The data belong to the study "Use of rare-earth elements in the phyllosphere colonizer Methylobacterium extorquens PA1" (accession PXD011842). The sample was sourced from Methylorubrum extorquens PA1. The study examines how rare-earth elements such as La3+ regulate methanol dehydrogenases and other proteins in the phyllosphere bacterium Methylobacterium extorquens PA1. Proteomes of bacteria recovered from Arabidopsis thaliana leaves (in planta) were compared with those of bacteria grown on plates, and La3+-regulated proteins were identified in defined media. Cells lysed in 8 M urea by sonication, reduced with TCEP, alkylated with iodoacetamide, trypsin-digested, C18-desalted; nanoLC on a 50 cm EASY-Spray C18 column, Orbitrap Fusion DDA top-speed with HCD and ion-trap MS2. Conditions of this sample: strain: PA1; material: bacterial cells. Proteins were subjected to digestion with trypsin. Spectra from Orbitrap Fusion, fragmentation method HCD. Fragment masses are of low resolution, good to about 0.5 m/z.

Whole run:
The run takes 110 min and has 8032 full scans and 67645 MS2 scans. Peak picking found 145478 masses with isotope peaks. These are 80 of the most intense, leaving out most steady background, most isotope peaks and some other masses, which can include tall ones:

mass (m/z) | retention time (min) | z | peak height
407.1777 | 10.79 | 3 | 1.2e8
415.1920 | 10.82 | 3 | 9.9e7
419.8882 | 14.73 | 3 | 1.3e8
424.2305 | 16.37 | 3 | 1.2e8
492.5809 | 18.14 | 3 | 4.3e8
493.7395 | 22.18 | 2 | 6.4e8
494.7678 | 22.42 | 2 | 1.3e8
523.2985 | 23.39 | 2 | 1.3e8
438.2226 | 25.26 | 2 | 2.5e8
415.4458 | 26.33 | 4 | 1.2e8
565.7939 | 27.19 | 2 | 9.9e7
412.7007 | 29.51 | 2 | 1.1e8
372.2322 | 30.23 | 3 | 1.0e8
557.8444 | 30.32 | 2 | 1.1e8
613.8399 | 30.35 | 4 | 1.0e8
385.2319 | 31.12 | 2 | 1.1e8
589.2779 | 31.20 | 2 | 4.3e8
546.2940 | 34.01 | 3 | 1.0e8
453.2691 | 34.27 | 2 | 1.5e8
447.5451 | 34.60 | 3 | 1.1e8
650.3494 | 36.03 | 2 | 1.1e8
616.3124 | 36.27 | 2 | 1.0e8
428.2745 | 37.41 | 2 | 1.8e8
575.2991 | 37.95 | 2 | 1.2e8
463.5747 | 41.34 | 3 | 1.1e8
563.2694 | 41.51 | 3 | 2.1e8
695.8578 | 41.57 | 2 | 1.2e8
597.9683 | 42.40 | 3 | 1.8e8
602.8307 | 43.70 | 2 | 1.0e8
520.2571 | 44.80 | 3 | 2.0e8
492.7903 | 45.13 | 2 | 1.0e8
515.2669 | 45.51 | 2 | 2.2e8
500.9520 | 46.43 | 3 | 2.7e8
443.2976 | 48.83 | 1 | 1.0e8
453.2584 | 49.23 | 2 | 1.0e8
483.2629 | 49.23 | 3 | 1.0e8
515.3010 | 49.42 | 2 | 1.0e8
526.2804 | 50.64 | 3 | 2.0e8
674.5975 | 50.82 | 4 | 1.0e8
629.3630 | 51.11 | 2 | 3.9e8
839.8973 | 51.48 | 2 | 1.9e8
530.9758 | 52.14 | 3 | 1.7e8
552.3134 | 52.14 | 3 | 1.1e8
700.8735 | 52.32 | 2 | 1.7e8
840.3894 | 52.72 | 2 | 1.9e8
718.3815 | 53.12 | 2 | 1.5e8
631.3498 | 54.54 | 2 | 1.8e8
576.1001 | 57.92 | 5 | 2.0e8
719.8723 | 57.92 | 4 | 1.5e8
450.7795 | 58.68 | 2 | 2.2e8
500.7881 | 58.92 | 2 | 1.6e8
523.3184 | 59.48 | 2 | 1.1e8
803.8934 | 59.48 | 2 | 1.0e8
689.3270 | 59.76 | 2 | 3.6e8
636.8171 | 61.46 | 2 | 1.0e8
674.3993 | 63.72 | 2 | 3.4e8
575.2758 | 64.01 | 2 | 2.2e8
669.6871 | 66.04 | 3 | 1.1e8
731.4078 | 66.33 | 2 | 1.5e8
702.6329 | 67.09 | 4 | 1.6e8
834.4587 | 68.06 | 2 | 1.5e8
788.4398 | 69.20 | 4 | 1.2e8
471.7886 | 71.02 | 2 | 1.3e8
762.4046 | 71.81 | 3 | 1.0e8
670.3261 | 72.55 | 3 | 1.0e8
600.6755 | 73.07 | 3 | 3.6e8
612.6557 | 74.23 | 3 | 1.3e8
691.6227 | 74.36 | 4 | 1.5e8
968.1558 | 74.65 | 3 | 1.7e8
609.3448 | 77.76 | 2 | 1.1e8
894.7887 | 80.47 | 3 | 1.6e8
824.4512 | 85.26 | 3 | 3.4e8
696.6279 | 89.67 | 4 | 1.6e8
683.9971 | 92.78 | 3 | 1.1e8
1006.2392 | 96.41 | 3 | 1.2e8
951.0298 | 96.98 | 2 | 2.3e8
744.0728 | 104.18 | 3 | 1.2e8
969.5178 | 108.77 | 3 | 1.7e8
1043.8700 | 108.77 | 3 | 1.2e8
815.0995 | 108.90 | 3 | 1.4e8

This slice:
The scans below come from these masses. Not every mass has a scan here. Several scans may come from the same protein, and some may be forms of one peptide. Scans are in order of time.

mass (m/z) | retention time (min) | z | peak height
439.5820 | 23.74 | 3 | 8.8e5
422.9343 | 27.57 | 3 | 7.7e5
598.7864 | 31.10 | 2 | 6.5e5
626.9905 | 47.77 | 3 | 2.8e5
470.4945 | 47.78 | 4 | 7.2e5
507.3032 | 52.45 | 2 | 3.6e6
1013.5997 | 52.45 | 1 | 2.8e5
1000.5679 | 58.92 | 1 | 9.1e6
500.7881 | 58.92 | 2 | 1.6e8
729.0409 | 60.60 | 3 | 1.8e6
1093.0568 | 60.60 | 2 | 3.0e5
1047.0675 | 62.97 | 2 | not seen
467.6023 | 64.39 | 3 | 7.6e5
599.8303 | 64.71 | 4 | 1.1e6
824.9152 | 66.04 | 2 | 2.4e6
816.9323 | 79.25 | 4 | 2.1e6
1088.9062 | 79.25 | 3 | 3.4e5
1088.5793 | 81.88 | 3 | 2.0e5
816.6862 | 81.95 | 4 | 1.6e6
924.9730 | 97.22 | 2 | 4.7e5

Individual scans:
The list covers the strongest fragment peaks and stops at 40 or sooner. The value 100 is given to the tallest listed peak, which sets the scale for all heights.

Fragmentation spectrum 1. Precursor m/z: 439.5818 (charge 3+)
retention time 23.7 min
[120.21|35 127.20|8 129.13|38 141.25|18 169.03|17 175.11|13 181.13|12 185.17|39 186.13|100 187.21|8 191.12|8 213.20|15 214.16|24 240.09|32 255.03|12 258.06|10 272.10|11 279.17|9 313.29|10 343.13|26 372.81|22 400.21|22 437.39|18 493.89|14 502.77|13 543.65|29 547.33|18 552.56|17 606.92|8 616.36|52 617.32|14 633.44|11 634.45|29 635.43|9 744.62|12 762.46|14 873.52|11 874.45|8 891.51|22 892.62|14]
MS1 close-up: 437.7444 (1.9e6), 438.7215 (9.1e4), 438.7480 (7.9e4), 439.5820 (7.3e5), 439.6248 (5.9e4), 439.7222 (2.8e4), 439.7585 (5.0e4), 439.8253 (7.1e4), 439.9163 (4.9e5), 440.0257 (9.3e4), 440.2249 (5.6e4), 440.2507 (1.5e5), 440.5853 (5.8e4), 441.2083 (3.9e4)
Candidate: NVVIEKSFGAPR
How sure: 99%
Alternative assignments: nothing close
Assignments: 120.21 is imm F, 175.11 is y1, 186.13 is a2, 214.16 is b2, 272.10 is y2, 313.29 is b3, 343.13 is y3, 372.81 is y7-H2O++, 400.21 is y4, 437.39 is y8-H2O++, 493.89 is y9-H2O++, 502.77 is y9++, 547.33 is y5, 552.56 is y10++, 634.45 is y6, 635.43 is y6 isotope, 762.46 is y7, 873.52 is y8-H2O, 891.51 is y8, 892.62 is y8 isotope

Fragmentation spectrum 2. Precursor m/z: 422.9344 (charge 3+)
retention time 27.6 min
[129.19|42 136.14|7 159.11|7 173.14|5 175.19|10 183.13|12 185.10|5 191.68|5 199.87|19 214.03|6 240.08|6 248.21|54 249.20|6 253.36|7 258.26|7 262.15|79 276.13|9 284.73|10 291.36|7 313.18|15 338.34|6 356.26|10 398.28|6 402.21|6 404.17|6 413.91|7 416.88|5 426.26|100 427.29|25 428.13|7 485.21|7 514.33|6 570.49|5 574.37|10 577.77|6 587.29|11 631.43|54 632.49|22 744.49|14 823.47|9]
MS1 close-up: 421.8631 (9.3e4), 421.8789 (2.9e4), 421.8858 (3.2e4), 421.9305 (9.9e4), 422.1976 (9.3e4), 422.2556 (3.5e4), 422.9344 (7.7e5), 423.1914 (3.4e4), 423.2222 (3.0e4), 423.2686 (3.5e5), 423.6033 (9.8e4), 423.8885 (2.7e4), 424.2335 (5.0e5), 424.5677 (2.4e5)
Candidate: GRVLPIGGLKEK
How sure: 99%
Alternative assignments: nothing close
Assignments: 129.19 is y1-H2O, 262.15 is b5++, 276.13 is y2, 313.18 is b3, 338.34 is b7-H2O++, 404.17 is y3, 426.26 is b4, 427.29 is b4 isotope, 574.37 is y5, 631.43 is y6, 632.49 is y6 isotope, 744.49 is y7, 823.47 is y8-H2O

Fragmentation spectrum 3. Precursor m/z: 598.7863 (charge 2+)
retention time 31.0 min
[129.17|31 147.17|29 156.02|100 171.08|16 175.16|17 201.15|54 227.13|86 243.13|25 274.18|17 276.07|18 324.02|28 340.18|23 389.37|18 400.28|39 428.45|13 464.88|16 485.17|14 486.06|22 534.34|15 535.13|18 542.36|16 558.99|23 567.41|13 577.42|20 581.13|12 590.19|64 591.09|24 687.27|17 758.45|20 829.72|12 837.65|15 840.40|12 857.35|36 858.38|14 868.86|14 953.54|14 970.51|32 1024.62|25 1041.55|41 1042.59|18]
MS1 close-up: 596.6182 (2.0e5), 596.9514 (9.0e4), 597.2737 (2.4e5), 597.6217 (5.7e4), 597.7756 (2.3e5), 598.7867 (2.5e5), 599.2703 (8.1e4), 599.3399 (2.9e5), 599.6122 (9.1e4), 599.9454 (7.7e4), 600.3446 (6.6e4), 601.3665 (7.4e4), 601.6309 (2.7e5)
Candidate: (carb)-RDEDGAAVIAH
How sure: 40%
Alternative assignments: nothing close
Assignments: 156.02 is y1, 227.13 is y2, 340.18 is y3, 542.36 is b4-NH3, 558.99 is b4, 581.13 is y6, 590.19 is prec-H2O++, 687.27 is b6, 758.45 is b7, 840.40 is b8-NH3, 857.35 is b8, 858.38 is b8 isotope, 953.54 is b9-NH3, 970.51 is b9, 1024.62 is b10-NH3, 1041.55 is b10, 1042.59 is b10 isotope

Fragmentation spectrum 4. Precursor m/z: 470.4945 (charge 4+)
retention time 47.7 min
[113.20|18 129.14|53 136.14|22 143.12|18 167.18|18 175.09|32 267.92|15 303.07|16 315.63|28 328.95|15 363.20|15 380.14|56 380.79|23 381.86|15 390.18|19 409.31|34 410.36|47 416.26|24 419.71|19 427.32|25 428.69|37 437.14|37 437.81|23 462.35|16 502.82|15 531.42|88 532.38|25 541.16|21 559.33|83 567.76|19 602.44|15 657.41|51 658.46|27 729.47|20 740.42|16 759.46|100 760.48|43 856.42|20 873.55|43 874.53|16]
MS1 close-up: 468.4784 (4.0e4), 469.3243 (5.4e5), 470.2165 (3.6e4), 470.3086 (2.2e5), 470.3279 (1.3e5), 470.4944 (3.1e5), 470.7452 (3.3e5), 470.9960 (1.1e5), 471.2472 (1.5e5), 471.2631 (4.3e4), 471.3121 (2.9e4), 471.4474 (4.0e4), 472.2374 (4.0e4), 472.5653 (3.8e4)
Candidate: EGVKYVAAGMNPMDLKR
How sure: 99%
Alternative assignments: nothing close
Assignments: 136.14 is imm Y, 175.09 is y1, 303.07 is y2, 416.26 is y3, 502.82 is y8++, 531.42 is y4 or y9++, 559.33 is b5-H2O or y15-H2O+++, 602.44 is y11++, 729.47 is b7-H2O, 759.46 is y6, 760.48 is y6 isotope, 856.42 is y7-NH3, 873.55 is y7, 874.53 is y7 isotope

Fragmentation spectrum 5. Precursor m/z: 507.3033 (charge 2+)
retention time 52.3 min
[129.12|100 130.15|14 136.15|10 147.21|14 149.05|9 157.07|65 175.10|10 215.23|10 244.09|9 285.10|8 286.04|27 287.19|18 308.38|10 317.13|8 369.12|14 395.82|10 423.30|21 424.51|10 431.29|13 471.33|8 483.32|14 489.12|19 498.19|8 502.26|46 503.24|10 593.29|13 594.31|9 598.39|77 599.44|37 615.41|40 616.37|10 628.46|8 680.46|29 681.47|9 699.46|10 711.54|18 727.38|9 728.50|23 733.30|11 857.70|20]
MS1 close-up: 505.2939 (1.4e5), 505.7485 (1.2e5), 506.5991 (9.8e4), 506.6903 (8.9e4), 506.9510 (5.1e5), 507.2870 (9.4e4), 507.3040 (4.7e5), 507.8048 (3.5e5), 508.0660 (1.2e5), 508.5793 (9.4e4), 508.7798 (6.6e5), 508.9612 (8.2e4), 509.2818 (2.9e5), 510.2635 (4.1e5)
Candidate: GVELLANAVK
How sure: 99%
Alternative assignments: nothing close
Assignments: 129.12 is a2, 147.21 is y1, 157.07 is b2, 286.04 is b3, 308.38 is y6++, 317.13 is y3, 431.29 is y4, 498.19 is prec-H2O++, 502.26 is y5, 503.24 is y5 isotope, 598.39 is y6-NH3, 599.44 is y6-NH3 isotope, 615.41 is y6, 616.37 is y6 isotope, 680.46 is b7-NH3, 681.47 is b7-NH3 isotope, 711.54 is y7-NH3, 728.50 is y7, 857.70 is y8

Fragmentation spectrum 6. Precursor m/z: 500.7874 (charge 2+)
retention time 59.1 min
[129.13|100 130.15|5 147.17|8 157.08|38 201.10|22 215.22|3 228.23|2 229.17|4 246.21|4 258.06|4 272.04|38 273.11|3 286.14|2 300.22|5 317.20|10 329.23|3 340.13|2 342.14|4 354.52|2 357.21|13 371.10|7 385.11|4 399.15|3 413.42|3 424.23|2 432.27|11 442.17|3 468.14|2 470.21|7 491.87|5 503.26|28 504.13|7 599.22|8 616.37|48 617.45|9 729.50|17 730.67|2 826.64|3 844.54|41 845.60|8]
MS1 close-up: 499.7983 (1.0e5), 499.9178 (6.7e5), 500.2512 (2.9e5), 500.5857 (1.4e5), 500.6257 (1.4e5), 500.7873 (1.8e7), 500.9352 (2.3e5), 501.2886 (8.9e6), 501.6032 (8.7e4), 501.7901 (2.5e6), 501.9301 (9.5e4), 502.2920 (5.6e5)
Candidate: GVDILADAVK
How sure: 99%
Alternative assignments: nothing close
Assignments: 129.13 is a2, 147.17 is y1, 157.08 is b2, 228.23 is y2-H2O, 229.17 is y2-NH3, 246.21 is y2, 272.04 is b3, 300.22 is y3-NH3, 317.20 is y3, 357.21 is a4, 385.11 is b4, 432.27 is y4, 491.87 is prec-H2O++, 503.26 is y5, 504.13 is y5 isotope, 616.37 is y6, 617.45 is y6 isotope, 729.50 is y7, 730.67 is y7 isotope, 844.54 is y8, 845.60 is y8 isotope

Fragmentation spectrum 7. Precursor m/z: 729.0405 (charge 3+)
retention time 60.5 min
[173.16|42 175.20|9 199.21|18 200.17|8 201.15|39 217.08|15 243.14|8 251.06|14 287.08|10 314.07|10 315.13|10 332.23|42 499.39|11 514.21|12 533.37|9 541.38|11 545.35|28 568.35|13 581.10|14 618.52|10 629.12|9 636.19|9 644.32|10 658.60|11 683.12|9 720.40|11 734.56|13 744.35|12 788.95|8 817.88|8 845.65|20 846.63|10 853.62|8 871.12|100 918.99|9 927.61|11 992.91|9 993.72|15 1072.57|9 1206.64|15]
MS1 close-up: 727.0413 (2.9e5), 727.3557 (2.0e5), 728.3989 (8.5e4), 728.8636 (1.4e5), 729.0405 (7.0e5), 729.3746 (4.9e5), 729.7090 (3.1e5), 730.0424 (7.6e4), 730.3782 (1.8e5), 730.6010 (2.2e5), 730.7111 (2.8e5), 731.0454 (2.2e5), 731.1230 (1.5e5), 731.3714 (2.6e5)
Candidate: TVMIPEENAKDIAEVPDSVK
How sure: 90%
Alternative assignments: nothing close
Assignments: 173.16 is a2, 201.15 is b2, 332.23 is b3, 545.35 is y5, 581.10 is y16+++, 644.32 is y6, 871.12 is y16++, 992.91 is y18++, 1072.57 is y10

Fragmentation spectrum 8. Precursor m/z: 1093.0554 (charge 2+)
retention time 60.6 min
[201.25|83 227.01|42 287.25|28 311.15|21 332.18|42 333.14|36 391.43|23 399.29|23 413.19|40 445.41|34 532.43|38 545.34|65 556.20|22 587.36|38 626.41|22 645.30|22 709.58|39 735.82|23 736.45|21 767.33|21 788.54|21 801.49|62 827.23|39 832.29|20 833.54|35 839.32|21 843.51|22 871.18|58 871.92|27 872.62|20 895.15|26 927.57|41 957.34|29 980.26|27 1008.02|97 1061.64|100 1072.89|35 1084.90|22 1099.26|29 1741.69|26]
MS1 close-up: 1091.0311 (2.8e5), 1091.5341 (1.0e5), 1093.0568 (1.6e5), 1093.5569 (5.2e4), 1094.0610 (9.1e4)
The same neutral mass as scan 7, at another charge and at about the same time. The peaks in common include that scan's b2, b3, y5, y10 and y16++.
Candidate: TVMIPEENAKDIAEVPDSVK
How sure: 90%
Alternative assignments: nothing close
Assignments: 201.25 is b2, 332.18 is b3, 445.41 is b4, 545.34 is y5, 626.41 is y6-H2O, 871.18 is y16++, 927.57 is y17++, 957.34 is y9 or a9, 1072.89 is y10, 1084.90 is prec-NH3++

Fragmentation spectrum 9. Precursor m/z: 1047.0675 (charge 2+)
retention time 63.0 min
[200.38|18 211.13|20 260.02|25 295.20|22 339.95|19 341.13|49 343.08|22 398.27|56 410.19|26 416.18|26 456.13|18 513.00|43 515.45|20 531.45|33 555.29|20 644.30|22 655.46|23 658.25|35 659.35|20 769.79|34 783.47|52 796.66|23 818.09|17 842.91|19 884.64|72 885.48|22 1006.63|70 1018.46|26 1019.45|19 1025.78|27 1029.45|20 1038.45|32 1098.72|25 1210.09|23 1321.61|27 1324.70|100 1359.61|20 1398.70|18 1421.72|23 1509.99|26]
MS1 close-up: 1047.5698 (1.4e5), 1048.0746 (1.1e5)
Candidate: VKQVEANPETLPEFLGPPK
How sure: 90%
Alternative assignments: nothing close
Assignments: 200.38 is a2, 211.13 is b2-NH3, 341.13 is y3, 398.27 is y4, 655.46 is b6, 658.25 is y6, 659.35 is y6 isotope, 769.79 is b7, 884.64 is y8, 885.48 is y8 isotope, 1038.45 is prec-H2O++, 1098.72 is y10, 1324.70 is y12, 1421.72 is y13-NH3, 1509.99 is y14

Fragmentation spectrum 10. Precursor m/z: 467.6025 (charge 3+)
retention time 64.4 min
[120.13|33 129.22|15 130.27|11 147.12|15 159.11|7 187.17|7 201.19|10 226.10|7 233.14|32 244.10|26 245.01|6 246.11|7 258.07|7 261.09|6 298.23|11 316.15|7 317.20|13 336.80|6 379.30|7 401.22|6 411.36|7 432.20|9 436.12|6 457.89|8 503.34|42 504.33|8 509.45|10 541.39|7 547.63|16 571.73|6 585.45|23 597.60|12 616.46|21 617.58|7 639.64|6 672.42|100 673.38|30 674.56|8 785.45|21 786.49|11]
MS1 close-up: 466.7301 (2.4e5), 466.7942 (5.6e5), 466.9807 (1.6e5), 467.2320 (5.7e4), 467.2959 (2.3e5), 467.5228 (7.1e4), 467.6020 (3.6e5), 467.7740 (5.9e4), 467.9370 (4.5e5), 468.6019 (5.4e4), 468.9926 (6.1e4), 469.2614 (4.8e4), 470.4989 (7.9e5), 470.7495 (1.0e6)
Against scan 6, the neutral mass is about 400.23 Da heavier. The peaks in common include that scan's y1, y2, y3, y4, y5 and y6. Moved by the same mass: scan 6's b3 to 672.42 (b6 here), b4 to 785.45 (b7 here).
Candidate: MLRGVDILADAVK
How sure: 99%
Alternative assignments: nothing close
Assignments: 129.22 is y1-H2O, 147.12 is y1, 159.11 is y3++, 201.19 is b3++, 246.11 is y2, 317.20 is y3, 336.80 is b6++, 401.22 is b3, 432.20 is y4, 503.34 is y5, 504.33 is y5 isotope, 616.46 is y6, 617.58 is y6 isotope, 672.42 is b6, 673.38 is b6 isotope, 785.45 is b7, 786.49 is b7 isotope

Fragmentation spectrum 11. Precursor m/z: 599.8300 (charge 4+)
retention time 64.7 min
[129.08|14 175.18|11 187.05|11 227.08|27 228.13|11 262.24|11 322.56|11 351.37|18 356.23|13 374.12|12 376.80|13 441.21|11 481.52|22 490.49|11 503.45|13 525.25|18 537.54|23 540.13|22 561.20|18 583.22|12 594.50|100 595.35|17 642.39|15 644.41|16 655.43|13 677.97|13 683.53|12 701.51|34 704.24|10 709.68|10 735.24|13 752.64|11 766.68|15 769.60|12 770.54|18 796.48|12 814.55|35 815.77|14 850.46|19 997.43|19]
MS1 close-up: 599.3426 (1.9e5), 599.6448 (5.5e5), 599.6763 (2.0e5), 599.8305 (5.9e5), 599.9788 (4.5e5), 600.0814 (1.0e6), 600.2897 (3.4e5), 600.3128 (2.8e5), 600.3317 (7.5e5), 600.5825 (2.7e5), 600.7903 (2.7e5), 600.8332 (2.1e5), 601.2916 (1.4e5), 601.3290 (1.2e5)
Against scan 9, the neutral mass is about 303.17 Da heavier. Recurring here: that scan's b6 and b7. Shifted by that mass: that scan's y3 to 644.41 (y5 here).
Candidate: VKQVEANPETLPEFLGPPKFR
How sure: 99%
Alternative assignments: nothing close
Assignments: 175.18 is y1, 351.37 is y6++, 356.23 is b3, 481.52 is y8++, 594.50 is y10++, 644.41 is y5, 655.43 is b6, 683.53 is y6-H2O, 701.51 is y6 or y12++, 769.60 is b7, 796.48 is y7-H2O, 814.55 is y7

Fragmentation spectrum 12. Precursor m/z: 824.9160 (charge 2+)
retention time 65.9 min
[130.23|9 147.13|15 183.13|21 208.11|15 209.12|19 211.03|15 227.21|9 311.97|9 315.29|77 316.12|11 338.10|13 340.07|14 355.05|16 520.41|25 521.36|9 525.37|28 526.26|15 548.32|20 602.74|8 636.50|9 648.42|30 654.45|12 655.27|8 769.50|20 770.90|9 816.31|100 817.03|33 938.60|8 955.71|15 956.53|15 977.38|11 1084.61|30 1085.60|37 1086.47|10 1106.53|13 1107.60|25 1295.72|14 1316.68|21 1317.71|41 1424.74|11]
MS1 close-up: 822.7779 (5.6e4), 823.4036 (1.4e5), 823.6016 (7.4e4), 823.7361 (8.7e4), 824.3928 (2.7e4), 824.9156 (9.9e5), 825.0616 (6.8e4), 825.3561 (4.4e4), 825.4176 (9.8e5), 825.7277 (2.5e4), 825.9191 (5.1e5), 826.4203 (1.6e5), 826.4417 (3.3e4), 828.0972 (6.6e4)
Candidate: QPEPIEWDEPLPAK
How sure: 99%
Alternative assignments: nothing close
Assignments: 130.23 is y1-NH3, 147.13 is y1, 208.11 is b2-H2O, 209.12 is b2-NH3, 315.29 is y3, 338.10 is b3-NH3, 525.37 is y5, 548.32 is b5-NH3, 636.50 is y6-H2O, 654.45 is y6, 769.50 is y7, 816.31 is prec-H2O++, 938.60 is y8-NH3, 955.71 is y8, 1084.61 is y9, 1106.53 is b9-H2O, 1107.60 is b9-NH3, 1316.68 is b11-H2O, 1317.71 is b11-NH3

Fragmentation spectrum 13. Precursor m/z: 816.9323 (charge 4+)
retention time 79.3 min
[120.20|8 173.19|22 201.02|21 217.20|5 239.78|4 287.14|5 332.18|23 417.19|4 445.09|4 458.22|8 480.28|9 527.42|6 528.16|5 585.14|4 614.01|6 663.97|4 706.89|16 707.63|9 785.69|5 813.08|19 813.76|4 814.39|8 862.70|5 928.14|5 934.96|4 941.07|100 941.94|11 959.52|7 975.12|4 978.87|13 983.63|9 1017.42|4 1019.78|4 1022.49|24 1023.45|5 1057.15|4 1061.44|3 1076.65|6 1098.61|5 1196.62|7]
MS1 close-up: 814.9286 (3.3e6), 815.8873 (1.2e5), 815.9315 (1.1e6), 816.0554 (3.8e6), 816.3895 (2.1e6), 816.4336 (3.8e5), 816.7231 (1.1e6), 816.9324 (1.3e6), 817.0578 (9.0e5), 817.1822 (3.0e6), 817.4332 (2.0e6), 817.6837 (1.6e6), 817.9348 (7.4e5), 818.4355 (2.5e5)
Compared with scan 7, the neutral mass is about 1079.60 Da heavier. The peaks in common include scan 7's b2 and b3. Moved by the same mass, divided by the ion's charge: scan 7's y16+++ to 941.07 (y26+++ here).
Candidate: TVMIPEENAKDIAEVPDSVKN(deam)GLEIIPVSR
How sure: 85%
Alternative assignments: nothing close
Assignments: 173.19 is a2, 201.02 is b2, 332.18 is b3, 417.19 is a4, 445.09 is b4, 458.22 is y4, 614.01 is y11++, 706.89 is b13++ or y13++, 813.08 is y15++, 862.70 is y16++, 941.07 is y26+++, 978.87 is y27+++, 983.63 is y9, 1022.49 is y28+++, 1076.65 is y20++, 1098.61 is y10

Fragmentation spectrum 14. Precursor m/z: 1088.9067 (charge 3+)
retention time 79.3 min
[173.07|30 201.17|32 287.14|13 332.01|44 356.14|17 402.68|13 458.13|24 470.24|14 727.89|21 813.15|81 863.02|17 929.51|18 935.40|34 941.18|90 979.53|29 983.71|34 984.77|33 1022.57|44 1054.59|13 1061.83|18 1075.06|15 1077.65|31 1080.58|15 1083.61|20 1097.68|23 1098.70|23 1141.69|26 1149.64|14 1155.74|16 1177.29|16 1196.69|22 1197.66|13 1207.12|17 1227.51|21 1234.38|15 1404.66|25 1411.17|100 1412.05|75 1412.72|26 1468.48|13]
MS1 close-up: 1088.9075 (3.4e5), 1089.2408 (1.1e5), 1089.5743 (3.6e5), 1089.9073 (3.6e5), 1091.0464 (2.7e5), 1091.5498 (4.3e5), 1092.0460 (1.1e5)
The same neutral mass as scan 13, at another charge and at about the same time. Shared peaks include that scan's b2, b3, y4, y9, y10, y15++, y26+++ and y28+++.
Candidate: TVMIPEENAKDIAEVPDSVKN(deam)GLEIIPVSR
How sure: 55%
Alternative assignments: TVMIPEEN(deam)AKDIAEVPDSVKNGLEIIPVSR (prob. 5%)
These differ only in where the modification sits.
Assignments under the best match: 173.07 is a2, 201.17 is b2, 332.01 is b3, 458.13 is y4, 813.15 is y15++, 941.18 is y26+++, 983.71 is y9, 1022.57 is y28+++, 1075.06 is b20-H2O++, 1080.58 is y10-H2O, 1098.70 is y10, 1141.69 is b21++, 1404.66 is b26++, 1411.17 is y26++, 1412.72 is y13 or b13

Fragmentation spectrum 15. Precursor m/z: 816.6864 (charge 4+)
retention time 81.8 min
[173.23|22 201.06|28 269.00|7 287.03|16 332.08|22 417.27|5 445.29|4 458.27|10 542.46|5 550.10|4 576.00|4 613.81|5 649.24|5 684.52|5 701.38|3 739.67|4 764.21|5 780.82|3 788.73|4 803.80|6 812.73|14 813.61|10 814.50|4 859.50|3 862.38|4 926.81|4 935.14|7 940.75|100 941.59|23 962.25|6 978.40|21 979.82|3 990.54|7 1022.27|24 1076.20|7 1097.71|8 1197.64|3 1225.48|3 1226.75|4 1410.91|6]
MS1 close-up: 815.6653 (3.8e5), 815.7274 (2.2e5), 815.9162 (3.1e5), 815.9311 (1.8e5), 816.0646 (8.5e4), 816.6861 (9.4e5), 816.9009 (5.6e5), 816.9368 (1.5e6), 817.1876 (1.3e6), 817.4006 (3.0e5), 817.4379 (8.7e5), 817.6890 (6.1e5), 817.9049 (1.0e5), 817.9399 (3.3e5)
Relative to scan 13, the neutral mass is about 0.98 Da lighter. Shared peaks include that scan's b3, b4, y4, y16++, y20++, y26+++, y27+++ and y28+++.
Candidate: TVMIPEENAKDIAEVPDSVKNGLEIIPVSR
How sure: 99%
Alternative assignments: nothing close
Assignments: 173.23 is a2, 201.06 is b2, 332.08 is b3, 445.29 is b4, 458.27 is y4, 542.46 is b5, 684.52 is y6, 764.21 is y14++, 862.38 is y16++, 940.75 is y26+++, 978.40 is y27+++, 1022.27 is y28+++, 1076.20 is y20++, 1097.71 is y10

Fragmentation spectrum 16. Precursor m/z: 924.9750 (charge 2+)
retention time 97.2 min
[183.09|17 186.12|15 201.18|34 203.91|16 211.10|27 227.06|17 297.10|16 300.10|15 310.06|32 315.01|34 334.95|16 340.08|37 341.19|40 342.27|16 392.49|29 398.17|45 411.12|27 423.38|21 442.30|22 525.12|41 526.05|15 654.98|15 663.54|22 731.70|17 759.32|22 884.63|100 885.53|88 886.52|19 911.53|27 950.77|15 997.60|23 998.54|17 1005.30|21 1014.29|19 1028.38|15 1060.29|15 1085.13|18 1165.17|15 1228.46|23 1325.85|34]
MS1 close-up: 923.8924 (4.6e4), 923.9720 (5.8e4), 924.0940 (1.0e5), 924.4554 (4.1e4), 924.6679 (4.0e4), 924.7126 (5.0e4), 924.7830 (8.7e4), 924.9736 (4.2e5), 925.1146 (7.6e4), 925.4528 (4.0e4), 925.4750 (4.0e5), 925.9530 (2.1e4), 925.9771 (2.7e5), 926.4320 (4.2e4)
Compared with scan 9, the neutral mass is about 244.18 Da lighter. Recurring here: that scan's y3, y4 and y8. Shifted by that mass: that scan's b6 to 411.12 (b4 here), b7 to 525.12 (b5 here).
Candidate: (pyro)-QVEANPETLPEFLGPPK
How sure: 99%
Alternative assignments: nothing close
Assignments: 183.09 is a2, 211.10 is b2, 227.06 is y2-NH3, 340.08 is b3, 341.19 is y3, 398.17 is y4, 411.12 is b4, 525.12 is b5, 526.05 is b5 isotope, 884.63 is y8, 997.60 is y9, 998.54 is y9 isotope

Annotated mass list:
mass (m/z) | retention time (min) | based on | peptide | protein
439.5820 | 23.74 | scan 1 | NVVIEKSFGAPR | groEL
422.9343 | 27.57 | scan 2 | GRVLPIGGLKEK | lon
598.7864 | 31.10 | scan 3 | (carb)-RDEDGAAVIAH (only a guess) | lon, if the peptide is right
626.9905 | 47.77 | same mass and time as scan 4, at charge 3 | EGVKYVAAGMNPMDLKR | a variant or close relative of groEL
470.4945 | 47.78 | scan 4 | EGVKYVAAGMNPMDLKR | a variant or close relative of groEL
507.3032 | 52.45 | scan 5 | GVELLANAVK | a variant or close relative of groEL
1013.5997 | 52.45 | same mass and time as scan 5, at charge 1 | GVELLANAVK | a variant or close relative of groEL
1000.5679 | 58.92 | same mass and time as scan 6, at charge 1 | GVDILADAVK | groEL
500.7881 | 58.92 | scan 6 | GVDILADAVK | groEL
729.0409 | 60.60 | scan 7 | TVMIPEENAKDIAEVPDSVK | lon
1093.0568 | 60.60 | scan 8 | TVMIPEENAKDIAEVPDSVK | lon
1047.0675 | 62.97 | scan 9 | VKQVEANPETLPEFLGPPK | lon
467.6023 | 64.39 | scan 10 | MLRGVDILADAVK | groEL
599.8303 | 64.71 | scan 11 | VKQVEANPETLPEFLGPPKFR | lon
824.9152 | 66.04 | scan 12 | QPEPIEWDEPLPAK | lon
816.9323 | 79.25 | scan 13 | TVMIPEENAKDIAEVPDSVKN(deam)GLEIIPVSR | lon
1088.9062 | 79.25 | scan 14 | TVMIPEENAKDIAEVPDSVKN(deam)GLEIIPVSR (uncertain) | lon, if the peptide is right
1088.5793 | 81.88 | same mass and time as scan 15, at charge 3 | TVMIPEENAKDIAEVPDSVKNGLEIIPVSR | lon
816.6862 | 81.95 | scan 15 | TVMIPEENAKDIAEVPDSVKNGLEIIPVSR | lon
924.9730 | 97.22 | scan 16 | (pyro)-QVEANPETLPEFLGPPK | lon

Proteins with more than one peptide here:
- Scans 1, 4, 5, 6 and 10: 5 peptides of Chaperonin GroEL (groEL, A0A1S1NYT7, Methylorubrum extorquens) or of its close relatives.
- Scans 2, 7, 8, 9, 11, 12, 13, 15 and 16: 7 peptides of Lon protease (lon, A0AAX3WQH4, Methylorubrum extorquens). These scans cover residues 570-590, 716-727, 738-767 and 779-792 of its 806 residues. Scans 3 and 14 may belong here too.